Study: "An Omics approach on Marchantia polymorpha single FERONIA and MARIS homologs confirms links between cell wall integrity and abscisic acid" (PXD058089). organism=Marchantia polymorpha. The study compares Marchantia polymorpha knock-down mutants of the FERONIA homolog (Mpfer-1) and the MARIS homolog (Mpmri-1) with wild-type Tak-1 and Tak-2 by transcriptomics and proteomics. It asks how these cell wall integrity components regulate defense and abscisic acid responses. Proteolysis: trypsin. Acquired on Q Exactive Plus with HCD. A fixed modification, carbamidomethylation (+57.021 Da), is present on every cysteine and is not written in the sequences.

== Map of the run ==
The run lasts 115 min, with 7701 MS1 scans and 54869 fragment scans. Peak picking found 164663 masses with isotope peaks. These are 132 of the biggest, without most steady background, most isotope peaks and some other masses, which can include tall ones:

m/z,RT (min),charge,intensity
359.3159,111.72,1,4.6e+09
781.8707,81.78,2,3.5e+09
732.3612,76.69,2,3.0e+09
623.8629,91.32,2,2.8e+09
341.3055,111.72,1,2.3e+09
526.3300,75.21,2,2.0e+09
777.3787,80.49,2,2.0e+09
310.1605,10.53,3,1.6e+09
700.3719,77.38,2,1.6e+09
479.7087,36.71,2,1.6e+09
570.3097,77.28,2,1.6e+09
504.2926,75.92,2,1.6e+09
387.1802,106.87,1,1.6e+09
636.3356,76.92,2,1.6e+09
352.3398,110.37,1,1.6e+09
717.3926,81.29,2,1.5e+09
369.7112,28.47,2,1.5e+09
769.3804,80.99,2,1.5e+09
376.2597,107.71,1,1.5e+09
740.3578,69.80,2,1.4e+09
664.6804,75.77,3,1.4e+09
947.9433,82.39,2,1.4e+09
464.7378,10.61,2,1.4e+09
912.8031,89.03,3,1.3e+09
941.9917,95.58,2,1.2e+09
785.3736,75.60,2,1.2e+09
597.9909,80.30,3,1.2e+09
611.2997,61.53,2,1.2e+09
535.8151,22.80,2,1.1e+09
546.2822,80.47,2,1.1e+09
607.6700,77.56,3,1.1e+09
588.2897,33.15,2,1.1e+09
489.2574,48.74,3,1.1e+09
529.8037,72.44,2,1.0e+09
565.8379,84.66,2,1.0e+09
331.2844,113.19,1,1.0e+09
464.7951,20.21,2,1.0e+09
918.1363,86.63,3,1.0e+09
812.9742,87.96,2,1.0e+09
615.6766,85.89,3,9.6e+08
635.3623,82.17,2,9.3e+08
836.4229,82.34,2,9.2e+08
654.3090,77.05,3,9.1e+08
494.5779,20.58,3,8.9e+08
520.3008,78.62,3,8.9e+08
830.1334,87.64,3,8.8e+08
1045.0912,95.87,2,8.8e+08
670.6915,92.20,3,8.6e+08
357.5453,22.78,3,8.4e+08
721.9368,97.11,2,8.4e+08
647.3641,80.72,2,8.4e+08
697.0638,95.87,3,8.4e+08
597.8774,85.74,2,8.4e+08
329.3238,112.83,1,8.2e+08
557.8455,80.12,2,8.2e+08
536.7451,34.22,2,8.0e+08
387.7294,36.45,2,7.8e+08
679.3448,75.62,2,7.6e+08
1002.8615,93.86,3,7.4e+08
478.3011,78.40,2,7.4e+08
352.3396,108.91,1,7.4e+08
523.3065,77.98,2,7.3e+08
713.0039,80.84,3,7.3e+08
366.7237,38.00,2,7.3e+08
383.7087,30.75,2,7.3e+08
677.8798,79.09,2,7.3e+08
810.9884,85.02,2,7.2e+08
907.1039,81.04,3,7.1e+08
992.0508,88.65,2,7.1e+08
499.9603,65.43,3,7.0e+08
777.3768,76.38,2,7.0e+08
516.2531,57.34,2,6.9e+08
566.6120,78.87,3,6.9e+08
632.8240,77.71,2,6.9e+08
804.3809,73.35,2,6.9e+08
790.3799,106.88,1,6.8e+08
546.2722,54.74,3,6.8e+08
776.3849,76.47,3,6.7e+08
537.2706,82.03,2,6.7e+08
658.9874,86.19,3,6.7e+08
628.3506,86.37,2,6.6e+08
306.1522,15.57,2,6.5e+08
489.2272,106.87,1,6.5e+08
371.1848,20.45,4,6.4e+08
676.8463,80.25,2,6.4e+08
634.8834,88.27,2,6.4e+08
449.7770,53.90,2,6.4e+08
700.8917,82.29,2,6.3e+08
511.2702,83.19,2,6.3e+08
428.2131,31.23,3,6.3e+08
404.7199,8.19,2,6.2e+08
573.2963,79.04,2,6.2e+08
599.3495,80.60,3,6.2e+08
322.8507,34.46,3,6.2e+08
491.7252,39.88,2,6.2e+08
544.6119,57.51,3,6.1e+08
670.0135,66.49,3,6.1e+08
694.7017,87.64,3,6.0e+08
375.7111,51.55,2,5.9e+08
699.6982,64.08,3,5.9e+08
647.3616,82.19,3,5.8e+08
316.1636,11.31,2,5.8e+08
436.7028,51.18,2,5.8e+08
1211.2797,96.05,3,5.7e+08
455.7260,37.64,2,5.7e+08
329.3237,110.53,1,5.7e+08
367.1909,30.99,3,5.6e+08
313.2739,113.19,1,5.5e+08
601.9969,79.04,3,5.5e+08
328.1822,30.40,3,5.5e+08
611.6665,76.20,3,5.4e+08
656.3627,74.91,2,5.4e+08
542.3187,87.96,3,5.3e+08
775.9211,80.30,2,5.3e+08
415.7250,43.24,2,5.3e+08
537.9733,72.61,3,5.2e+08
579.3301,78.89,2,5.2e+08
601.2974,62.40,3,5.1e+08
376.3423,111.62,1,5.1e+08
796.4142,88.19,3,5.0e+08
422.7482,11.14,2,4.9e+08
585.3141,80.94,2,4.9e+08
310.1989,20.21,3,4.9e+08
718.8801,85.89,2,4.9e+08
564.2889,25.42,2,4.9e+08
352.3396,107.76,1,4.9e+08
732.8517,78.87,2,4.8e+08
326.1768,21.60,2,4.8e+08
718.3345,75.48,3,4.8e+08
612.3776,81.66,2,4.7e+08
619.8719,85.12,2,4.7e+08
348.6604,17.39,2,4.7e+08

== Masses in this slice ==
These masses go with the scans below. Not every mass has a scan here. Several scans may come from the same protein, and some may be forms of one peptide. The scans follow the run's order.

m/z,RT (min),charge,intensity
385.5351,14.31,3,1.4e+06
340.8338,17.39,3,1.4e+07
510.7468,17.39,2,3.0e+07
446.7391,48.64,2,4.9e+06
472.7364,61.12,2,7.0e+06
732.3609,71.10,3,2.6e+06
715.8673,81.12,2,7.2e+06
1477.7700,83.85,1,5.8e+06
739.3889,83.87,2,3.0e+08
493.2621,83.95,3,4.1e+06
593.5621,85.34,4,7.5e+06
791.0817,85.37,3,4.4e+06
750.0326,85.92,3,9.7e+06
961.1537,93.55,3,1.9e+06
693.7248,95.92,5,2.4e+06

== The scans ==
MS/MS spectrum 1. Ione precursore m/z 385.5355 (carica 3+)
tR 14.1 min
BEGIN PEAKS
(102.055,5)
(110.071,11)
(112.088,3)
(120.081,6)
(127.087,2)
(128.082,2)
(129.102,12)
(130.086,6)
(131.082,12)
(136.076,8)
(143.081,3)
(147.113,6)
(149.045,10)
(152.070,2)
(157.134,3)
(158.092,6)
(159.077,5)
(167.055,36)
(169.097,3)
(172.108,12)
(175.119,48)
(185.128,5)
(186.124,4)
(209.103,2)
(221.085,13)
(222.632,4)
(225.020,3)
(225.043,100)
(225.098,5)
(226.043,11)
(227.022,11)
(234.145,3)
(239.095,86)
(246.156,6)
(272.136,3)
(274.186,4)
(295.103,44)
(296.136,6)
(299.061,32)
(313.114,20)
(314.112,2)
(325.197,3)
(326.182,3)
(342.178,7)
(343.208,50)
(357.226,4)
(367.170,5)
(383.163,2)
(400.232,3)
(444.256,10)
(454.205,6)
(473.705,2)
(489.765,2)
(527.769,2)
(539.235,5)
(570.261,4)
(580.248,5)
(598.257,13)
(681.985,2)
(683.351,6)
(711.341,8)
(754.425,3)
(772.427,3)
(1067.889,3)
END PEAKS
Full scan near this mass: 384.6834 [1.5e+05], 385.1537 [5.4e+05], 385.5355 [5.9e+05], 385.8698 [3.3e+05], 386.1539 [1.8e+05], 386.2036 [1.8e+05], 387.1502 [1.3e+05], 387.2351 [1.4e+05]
Top hit: SASHASGLTPAR
Match confidence: confident, 99%
Explained peaks: Imm-H (110.071), Imm-R-NH3 (112.088), a2 (131.082), y1-NH3 (158.092), b2 (159.077), y3++ (172.108), y1 (175.119), y4++ (222.632), y2 (246.156), int. ASH (296.136), y3-H2O (325.197), y3-NH3 (326.182), y3 (343.208), int. ASHA (367.170), b4 (383.163), y4 (444.256), b5 (454.205), a7 (570.261), b7-H2O (580.248), b7 (598.257), a8 (683.351), b8 (711.341), y8-H2O (754.425), y8 (772.427)

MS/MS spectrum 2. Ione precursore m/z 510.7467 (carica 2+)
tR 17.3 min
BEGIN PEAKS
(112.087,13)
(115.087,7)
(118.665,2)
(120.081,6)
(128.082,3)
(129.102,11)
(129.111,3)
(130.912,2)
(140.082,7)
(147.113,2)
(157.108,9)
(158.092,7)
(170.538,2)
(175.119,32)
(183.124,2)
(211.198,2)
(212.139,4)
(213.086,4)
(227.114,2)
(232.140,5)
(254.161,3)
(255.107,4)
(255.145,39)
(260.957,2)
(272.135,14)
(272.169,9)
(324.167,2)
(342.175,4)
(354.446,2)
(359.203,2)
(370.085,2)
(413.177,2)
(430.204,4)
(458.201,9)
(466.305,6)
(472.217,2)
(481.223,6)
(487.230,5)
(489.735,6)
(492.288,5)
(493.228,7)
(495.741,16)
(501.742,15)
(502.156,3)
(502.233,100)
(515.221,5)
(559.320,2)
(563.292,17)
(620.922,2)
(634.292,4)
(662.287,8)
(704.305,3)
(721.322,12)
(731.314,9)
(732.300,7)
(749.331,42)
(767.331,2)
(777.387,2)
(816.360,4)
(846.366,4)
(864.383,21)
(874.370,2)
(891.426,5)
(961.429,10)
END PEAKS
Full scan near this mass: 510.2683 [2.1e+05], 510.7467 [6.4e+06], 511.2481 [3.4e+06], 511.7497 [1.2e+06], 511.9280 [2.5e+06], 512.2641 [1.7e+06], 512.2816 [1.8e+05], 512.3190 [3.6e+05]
Top hit: RDGEGFSPR
Match confidence: confident, 99%
Explained peaks: Imm-R-NH3 (112.087), Imm-F (120.081), a1 (129.111), y1-H2O (157.108), y1-NH3 (158.092), y1 (175.119), y2-H2O (254.161), b2-NH3 (255.107), y2-NH3 (255.145), b2 (272.135), y2 (272.169), y3-NH3 (342.175), y3 (359.203), a4 (430.204), b4 (458.201), parent-H2O++ (501.742), parent-NH3++ (502.233), b5 (515.221), y5 (563.292), a6 (634.292), b6 (662.287), b7-H2O (731.314), b7-NH3 (732.300), b8 (846.366), y8 (864.383)

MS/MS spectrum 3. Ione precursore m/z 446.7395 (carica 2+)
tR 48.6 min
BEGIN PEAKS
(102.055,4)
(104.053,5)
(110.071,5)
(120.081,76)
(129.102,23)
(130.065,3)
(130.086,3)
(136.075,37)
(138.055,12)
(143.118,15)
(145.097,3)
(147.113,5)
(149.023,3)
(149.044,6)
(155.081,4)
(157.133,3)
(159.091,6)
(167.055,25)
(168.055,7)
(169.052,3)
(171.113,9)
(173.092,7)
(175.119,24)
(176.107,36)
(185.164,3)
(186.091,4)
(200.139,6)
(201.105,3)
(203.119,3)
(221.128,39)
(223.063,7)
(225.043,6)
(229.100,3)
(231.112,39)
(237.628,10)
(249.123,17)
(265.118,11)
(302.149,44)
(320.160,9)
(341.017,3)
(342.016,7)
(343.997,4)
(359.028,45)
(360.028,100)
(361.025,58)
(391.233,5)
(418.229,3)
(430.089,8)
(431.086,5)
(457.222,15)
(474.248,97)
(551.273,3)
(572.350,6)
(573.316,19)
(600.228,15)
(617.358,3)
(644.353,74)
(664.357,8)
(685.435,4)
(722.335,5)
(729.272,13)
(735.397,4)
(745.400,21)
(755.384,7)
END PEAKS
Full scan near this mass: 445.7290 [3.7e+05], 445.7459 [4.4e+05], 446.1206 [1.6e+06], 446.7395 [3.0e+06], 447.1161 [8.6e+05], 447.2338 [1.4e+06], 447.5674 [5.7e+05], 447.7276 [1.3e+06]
Top hit: FTAVPMAR
Match confidence: confident, 99%
Explained peaks: Imm-M (104.053), Imm-F (120.081), int. AV-CO (143.118), int. TA-CO (145.097), int. TA-H2O (155.081), int. AV (171.113), int. TA (173.092), y1 (175.119), int. PM-CO (201.105), a2 (221.128), int. PM (229.100), b2-H2O (231.112), y4++ (237.628), b2 (249.123), b3-H2O (302.149), b3 (320.160), y4-NH3 (457.222), y4 (474.248), y5 (573.316), y6 (644.353), y7 (745.400)

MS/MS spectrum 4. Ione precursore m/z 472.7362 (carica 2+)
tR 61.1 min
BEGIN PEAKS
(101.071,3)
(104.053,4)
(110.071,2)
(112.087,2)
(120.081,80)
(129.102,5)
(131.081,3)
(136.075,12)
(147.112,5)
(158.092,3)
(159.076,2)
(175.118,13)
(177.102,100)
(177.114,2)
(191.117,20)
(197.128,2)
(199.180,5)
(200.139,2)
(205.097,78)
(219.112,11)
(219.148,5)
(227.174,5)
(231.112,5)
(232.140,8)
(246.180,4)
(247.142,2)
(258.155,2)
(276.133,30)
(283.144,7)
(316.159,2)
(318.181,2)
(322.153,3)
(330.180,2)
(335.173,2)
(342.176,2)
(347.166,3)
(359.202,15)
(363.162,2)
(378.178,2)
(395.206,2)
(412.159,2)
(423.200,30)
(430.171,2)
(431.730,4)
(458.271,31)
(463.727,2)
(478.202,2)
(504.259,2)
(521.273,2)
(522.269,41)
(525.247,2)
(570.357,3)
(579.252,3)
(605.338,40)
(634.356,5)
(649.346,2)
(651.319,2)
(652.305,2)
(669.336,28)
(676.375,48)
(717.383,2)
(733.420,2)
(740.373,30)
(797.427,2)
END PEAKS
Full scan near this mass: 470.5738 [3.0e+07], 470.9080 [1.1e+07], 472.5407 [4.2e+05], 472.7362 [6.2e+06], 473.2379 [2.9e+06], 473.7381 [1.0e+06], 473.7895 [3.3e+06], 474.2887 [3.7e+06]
Top hit: GFAFVTM(ox)R
Match confidence: confident, 99%
Explained peaks: Imm-M (104.053), Imm-R-NH3 (112.087), Imm-F (120.081), y1-NH3 (158.092), y1 (175.118), a2 (177.102), int. FA-CO (191.117), b2 (205.097), int. FA (219.112), int. FV-CO (219.148), int. FV (247.142), y2-CH4SO (258.155), b3 (276.133), int. AFV (318.181), y2 (322.153), y5++ (335.173), y3-CH4SO (359.202), a4 (395.206), b4 (423.200), y4-CH4SO (458.271), parent-H2O++ (463.727), b5-H2O (504.259), b5 (522.269), y5-CH4SO (605.338), y5-H2O (651.319), y5-NH3 (652.305), y5 (669.336), y6-CH4SO (676.375), y6 (740.373)

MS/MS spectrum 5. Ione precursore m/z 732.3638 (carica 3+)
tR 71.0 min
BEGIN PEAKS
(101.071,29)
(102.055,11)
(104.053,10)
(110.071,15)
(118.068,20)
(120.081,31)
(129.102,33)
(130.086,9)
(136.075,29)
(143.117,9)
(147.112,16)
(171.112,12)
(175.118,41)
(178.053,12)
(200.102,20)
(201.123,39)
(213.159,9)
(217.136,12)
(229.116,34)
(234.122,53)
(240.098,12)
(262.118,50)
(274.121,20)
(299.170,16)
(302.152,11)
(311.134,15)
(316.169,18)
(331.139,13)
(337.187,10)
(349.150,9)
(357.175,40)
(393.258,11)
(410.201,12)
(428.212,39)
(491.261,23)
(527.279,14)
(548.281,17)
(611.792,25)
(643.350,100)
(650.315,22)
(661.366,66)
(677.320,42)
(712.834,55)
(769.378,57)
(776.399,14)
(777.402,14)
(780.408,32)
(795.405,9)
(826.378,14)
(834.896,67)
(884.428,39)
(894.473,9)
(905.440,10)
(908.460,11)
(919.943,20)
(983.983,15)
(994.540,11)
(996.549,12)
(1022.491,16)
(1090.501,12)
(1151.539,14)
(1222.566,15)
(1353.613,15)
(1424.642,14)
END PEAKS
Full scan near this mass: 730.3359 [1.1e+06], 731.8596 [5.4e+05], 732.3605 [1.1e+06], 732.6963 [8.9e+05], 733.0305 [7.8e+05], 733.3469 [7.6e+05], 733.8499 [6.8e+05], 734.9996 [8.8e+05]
Top hit: VEQAVMLAMAENQHPNGTVR
Match confidence: confident, 99%
Explained peaks: Imm-Q (101.071), Imm-E (102.055), Imm-M (104.053), Imm-H (110.071), int. AV-CO (143.117), int. AV (171.112), y1 (175.118), int. QA (200.102), a2 (201.123), b2 (229.116), int. AMA (274.121), int. QAV (299.170), int. AVM (302.152), int. MLA (316.169), b3 (357.175), b4-H2O (410.201), b4 (428.212), b5 (527.279), y11++ (611.792), y6 (643.350), y12++ (677.320), y13++ (712.834), y14++ (769.378), y7 (780.408), y15-NH3++ (826.378), y15++ (834.896), y16++ (884.428), y8 (908.460), y17++ (919.943), y18++ (983.983), y9 (1022.491), y10 (1151.539), y11 (1222.566), y12 (1353.613), y13 (1424.642)

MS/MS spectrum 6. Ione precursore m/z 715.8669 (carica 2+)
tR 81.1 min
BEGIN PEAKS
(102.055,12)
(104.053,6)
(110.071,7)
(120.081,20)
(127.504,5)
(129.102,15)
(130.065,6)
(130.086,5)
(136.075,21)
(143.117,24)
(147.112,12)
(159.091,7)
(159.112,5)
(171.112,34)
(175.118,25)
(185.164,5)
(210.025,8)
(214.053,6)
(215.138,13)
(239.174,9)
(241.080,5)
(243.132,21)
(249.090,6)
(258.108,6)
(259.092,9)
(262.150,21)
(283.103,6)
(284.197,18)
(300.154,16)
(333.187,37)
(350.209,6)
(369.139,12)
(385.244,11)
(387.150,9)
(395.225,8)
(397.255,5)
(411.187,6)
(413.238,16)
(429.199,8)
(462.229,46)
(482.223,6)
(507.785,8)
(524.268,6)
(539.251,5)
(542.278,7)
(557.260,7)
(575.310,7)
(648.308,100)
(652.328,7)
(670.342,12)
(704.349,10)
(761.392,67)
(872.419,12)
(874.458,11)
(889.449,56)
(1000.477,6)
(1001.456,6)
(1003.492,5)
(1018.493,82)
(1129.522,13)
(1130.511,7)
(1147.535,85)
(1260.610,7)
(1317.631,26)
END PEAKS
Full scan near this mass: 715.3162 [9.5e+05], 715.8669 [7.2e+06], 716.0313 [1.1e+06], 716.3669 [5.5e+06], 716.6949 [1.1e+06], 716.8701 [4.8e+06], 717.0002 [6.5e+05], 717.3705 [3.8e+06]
Top hit: LGIEEQLWEASR
Match confidence: confident, 99%
Explained peaks: Imm-E (102.055), a2 (143.117), Imm-W (159.091), b2 (171.112), y1 (175.118), int. IE-CO (215.138), int. EE-H2O (241.080), int. IE (243.132), int. EQ (258.108), int. EE (259.092), y2 (262.150), b3 (284.197), int. GIE (300.154), y3 (333.187), int. EEQ-H2O (369.139), a4 (385.244), int. EEQ (387.150), b4-H2O (395.225), b4 (413.238), int. GIEE (429.199), y4 (462.229), b5-H2O (524.268), b5 (542.278), y5 (648.308), b6-H2O (652.328), b6 (670.342), y6 (761.392), y7-NH3 (872.419), y7 (889.449), y8-H2O (1000.477), y8-NH3 (1001.456), y8 (1018.493), y9-H2O (1129.522), y9-NH3 (1130.511), y9 (1147.535), y10 (1260.610), y11 (1317.631)

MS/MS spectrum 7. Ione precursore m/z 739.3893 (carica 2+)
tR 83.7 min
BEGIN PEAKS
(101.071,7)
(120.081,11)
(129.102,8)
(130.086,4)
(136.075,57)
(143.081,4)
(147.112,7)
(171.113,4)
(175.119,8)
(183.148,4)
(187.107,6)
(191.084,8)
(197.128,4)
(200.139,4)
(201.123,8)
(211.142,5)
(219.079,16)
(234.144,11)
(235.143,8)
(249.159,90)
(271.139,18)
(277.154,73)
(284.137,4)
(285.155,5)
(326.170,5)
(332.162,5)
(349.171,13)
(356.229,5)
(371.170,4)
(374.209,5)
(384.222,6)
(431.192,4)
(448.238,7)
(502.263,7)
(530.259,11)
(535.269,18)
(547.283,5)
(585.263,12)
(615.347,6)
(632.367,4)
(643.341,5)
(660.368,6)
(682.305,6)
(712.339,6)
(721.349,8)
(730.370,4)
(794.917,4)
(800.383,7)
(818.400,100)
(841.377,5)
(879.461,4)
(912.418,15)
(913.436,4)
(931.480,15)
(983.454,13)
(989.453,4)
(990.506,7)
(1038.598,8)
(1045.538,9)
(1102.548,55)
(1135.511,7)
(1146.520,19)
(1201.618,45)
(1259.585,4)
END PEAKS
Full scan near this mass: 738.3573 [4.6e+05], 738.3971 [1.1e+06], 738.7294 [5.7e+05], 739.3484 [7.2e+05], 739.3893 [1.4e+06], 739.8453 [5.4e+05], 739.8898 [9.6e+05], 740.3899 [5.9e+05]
Top hit: LYVGNLPWSVDSK
Match confidence: confident, 99%
Explained peaks: y1-H2O (129.102), y1-NH3 (130.086), Imm-Y (136.075), y1 (147.112), int. LP-CO (183.148), int. SV (187.107), int. LP (211.142), y2 (234.144), a2 (249.159), int. VGN (271.139), b2 (277.154), int. PW (284.137), int. GNL (285.155), y3 (349.171), int. PWS (371.170), int. VGNL (384.222), y4 (448.238), b5-NH3 (530.259), y5 (535.269), b5 (547.283), int. PWSVD (585.263), b6-NH3 (643.341), b6 (660.368), y6 (721.349), y7-H2O (800.383), y7 (818.400), y8 (931.480), y10 (1102.548), y11 (1201.618)

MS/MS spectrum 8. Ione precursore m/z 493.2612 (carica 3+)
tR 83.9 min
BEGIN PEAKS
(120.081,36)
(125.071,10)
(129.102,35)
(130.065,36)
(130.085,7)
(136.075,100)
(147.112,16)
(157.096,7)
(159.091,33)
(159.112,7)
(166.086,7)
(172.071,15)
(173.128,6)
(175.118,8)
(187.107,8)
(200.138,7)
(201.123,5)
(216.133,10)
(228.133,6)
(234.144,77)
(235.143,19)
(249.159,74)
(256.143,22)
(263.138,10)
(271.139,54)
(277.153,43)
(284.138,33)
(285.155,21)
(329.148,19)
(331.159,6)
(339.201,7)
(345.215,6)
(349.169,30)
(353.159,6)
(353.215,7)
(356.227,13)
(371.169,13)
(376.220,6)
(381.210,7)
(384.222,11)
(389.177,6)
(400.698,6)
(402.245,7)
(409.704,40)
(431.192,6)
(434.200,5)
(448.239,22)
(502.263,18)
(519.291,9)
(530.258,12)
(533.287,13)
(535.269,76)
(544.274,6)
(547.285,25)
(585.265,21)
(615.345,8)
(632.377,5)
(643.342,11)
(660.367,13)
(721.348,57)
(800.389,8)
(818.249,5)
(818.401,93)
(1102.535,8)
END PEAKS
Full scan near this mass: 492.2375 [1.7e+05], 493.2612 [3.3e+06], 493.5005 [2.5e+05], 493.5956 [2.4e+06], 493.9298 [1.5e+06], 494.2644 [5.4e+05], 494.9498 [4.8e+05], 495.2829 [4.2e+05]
The same neutral mass as scan 7, at another charge and at about the same time. The peaks in common include that scan's b6, y1, y2, y3, y4, y5, y6 and y7.
Top hit: LYVGNLPWSVDSK
Match confidence: confident, 99%
Explained peaks: y1-H2O (129.102), y1-NH3 (130.085), Imm-Y (136.075), y1 (147.112), int. VG (157.096), Imm-W (159.091), int. SV-CO (159.112), y3-H2O++ (166.086), int. GN (172.071), int. SV (187.107), int. NL-CO (200.138), y2-H2O (216.133), int. NL (228.133), y2 (234.144), int. YV-CO (235.143), a2 (249.159), int. PW-CO (256.143), int. YV (263.138), int. VGN (271.139), b2 (277.153), int. PW (284.138), int. GNL (285.155), y3-H2O (331.159), y3 (349.169), int. PWS-H2O (353.159), int. PWS (371.169), b3 (376.220), int. VGNL (384.222), y7-H2O++ (400.698), y7++ (409.704), int. YVGN (434.200), y4 (448.239), a5 (519.291), b5-NH3 (530.258), y5 (535.269), b5 (547.285), int. PWSVD (585.265), a6 (632.377), b6-NH3 (643.342), b6 (660.367), y6 (721.348), y7-H2O (800.389), y7 (818.401)

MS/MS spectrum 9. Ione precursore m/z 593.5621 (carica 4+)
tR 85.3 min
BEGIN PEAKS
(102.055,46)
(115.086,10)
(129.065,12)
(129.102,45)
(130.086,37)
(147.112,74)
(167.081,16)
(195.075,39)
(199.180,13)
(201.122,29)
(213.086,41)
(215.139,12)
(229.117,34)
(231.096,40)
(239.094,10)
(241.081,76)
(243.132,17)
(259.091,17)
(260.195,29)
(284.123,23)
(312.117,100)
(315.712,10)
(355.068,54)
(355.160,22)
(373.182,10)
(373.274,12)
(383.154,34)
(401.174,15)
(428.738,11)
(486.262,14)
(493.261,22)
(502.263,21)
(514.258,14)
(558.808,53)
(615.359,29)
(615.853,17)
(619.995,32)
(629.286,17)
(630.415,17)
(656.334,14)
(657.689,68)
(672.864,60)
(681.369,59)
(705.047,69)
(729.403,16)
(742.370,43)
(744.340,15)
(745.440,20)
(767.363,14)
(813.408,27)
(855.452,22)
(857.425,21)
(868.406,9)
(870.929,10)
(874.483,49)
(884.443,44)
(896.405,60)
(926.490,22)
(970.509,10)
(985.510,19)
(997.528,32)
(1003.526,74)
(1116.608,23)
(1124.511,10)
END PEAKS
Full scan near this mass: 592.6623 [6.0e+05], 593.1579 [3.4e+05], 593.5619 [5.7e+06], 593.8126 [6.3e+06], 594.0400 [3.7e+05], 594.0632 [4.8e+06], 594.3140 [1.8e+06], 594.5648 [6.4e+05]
Top hit: EEAALRDEIDLLEEDKEILK
Match confidence: confident, 99%
Explained peaks: a1 (102.055), y1-H2O (129.102), y1-NH3 (130.086), y1 (147.112), int. ID-CO (201.122), int. EI-CO (215.139), int. ID (229.117), a2 (231.096), b2-H2O (241.081), int. EI (243.132), b2 (259.091), y2 (260.195), b3-H2O (312.117), y5++ (315.712), b4-H2O (383.154), int. RDE (401.174), y7-H2O++ (428.738), y8-H2O++ (493.261), y8++ (502.263), int. LRDE (514.258), y9++ (558.808), y15+++ (619.995), y5 (630.415), y16+++ (657.689), y11++ (672.864), y17+++ (681.369), y18+++ (705.047), y12++ (729.403), b19+++ (742.370), y6 (745.440), b7-H2O (767.363), y7 (874.483), b8-H2O (896.405), y8-H2O (985.510), y8 (1003.526), y9 (1116.608), b10-H2O (1124.511)

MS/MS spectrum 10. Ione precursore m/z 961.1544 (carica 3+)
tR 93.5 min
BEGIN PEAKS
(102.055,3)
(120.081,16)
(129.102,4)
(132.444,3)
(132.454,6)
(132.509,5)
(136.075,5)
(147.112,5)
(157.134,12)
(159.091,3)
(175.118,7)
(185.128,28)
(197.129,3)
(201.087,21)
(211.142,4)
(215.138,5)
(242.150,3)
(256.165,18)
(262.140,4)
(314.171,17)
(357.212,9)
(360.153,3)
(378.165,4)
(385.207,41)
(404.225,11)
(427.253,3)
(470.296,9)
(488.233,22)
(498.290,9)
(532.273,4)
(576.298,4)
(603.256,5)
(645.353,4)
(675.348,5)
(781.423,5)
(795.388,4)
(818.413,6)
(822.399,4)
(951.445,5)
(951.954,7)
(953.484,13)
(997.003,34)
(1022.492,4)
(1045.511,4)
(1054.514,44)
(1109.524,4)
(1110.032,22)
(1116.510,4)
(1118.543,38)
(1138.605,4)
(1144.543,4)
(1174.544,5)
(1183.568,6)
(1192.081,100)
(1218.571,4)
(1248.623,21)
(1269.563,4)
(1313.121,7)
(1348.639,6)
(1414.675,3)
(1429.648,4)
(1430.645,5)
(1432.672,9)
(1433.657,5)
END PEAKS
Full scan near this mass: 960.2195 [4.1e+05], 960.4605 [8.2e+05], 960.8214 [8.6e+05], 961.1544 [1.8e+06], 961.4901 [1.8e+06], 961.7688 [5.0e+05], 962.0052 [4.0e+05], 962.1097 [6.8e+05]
Top hit: ALAEIFQDSGNVELVEVIYDRDTQR picked at isotope +1
Match confidence: confident, 99%
Explained peaks: Imm-E (102.055), Imm-F (120.081), Imm-Y (136.075), a2 (157.134), y1 (175.118), b2 (185.128), int. AE (201.087), b3 (256.165), int. LAE (314.171), a4 (357.212), b4 (385.207), y3 (404.225), int. LAEI (427.253), a5 (470.296), b5 (498.290), b6 (645.353), y5 (675.348), y13++ (818.413), y16++ (953.484), y17++ (997.003), y18-H2O++ (1045.511), y18++ (1054.514), y19-H2O++ (1109.524), y19-NH3++ (1110.032), y19++ (1118.543), y20-NH3++ (1183.568), y20++ (1192.081), y21++ (1248.623), y22++ (1313.121), y23++ (1348.639)

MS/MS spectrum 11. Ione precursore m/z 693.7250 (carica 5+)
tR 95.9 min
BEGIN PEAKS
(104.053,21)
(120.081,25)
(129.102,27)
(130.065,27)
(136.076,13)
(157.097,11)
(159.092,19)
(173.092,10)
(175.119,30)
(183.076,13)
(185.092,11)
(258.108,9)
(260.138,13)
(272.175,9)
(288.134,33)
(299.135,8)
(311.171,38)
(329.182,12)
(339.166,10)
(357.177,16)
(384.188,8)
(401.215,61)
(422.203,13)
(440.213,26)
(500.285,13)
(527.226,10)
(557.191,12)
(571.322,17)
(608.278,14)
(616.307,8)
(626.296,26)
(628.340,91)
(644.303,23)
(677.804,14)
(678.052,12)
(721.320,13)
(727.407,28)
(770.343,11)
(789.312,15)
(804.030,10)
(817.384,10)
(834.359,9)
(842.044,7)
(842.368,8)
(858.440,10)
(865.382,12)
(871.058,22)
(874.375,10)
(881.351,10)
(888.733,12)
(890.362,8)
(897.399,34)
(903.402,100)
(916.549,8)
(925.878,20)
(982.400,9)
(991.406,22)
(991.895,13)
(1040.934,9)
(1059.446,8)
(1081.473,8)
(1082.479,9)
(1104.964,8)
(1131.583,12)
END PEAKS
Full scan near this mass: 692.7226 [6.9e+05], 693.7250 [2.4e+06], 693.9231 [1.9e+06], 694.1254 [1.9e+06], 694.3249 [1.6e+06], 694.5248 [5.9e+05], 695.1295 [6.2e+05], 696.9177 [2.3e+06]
Top hit: unidentified

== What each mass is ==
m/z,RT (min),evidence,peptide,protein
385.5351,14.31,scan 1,SASHASGLTPAR,Coiled-coil domain-containing protein SCD2 (A0A176WS73)
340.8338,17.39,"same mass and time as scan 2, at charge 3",RDGEGFSPR,RRM domain-containing protein (A0A176WTC8)
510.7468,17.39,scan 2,RDGEGFSPR,RRM domain-containing protein (A0A176WTC8)
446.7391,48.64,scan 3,FTAVPMAR,Coiled-coil domain-containing protein SCD2 (A0A176WS73)
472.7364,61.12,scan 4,GFAFVTM(ox)R,RRM domain-containing protein (A0A176WTC8)
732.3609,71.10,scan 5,VEQAVMLAMAENQHPNGTVR,Coiled-coil domain-containing protein SCD2 (A0A176WS73)
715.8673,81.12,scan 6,LGIEEQLWEASR,Coiled-coil domain-containing protein SCD2 (A0A176WS73)
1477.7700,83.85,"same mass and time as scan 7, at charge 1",LYVGNLPWSVDSK,RRM domain-containing protein (A0A176WTC8)
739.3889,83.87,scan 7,LYVGNLPWSVDSK,RRM domain-containing protein (A0A176WTC8)
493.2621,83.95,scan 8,LYVGNLPWSVDSK,RRM domain-containing protein (A0A176WTC8)
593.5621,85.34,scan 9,EEAALRDEIDLLEEDKEILK,Coiled-coil domain-containing protein SCD2 (A0A176WS73)
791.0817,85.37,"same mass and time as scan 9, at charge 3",EEAALRDEIDLLEEDKEILK,Coiled-coil domain-containing protein SCD2 (A0A176WS73)
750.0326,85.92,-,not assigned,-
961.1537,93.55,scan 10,ALAEIFQDSGNVELVEVIYDRDTQR picked at isotope +1,RRM domain-containing protein (A0A176WTC8)
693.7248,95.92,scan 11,not assigned,-

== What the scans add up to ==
- Scans 1, 3, 5, 6 and 9: 5 peptides of Coiled-coil domain-containing protein SCD2 (AXG93_464s1070, A0A176WS73). These scans cover residues 33-44, 124-131, 202-221, 430-449 and 517-528 of its 571 residues.
- Scans 2, 4, 7, 8 and 10: 4 peptides of RRM domain-containing protein (AXG93_4225s1560, A0A176WTC8). These scans cover residues 111-148, 151-158 and 203-211 of its 332 residues.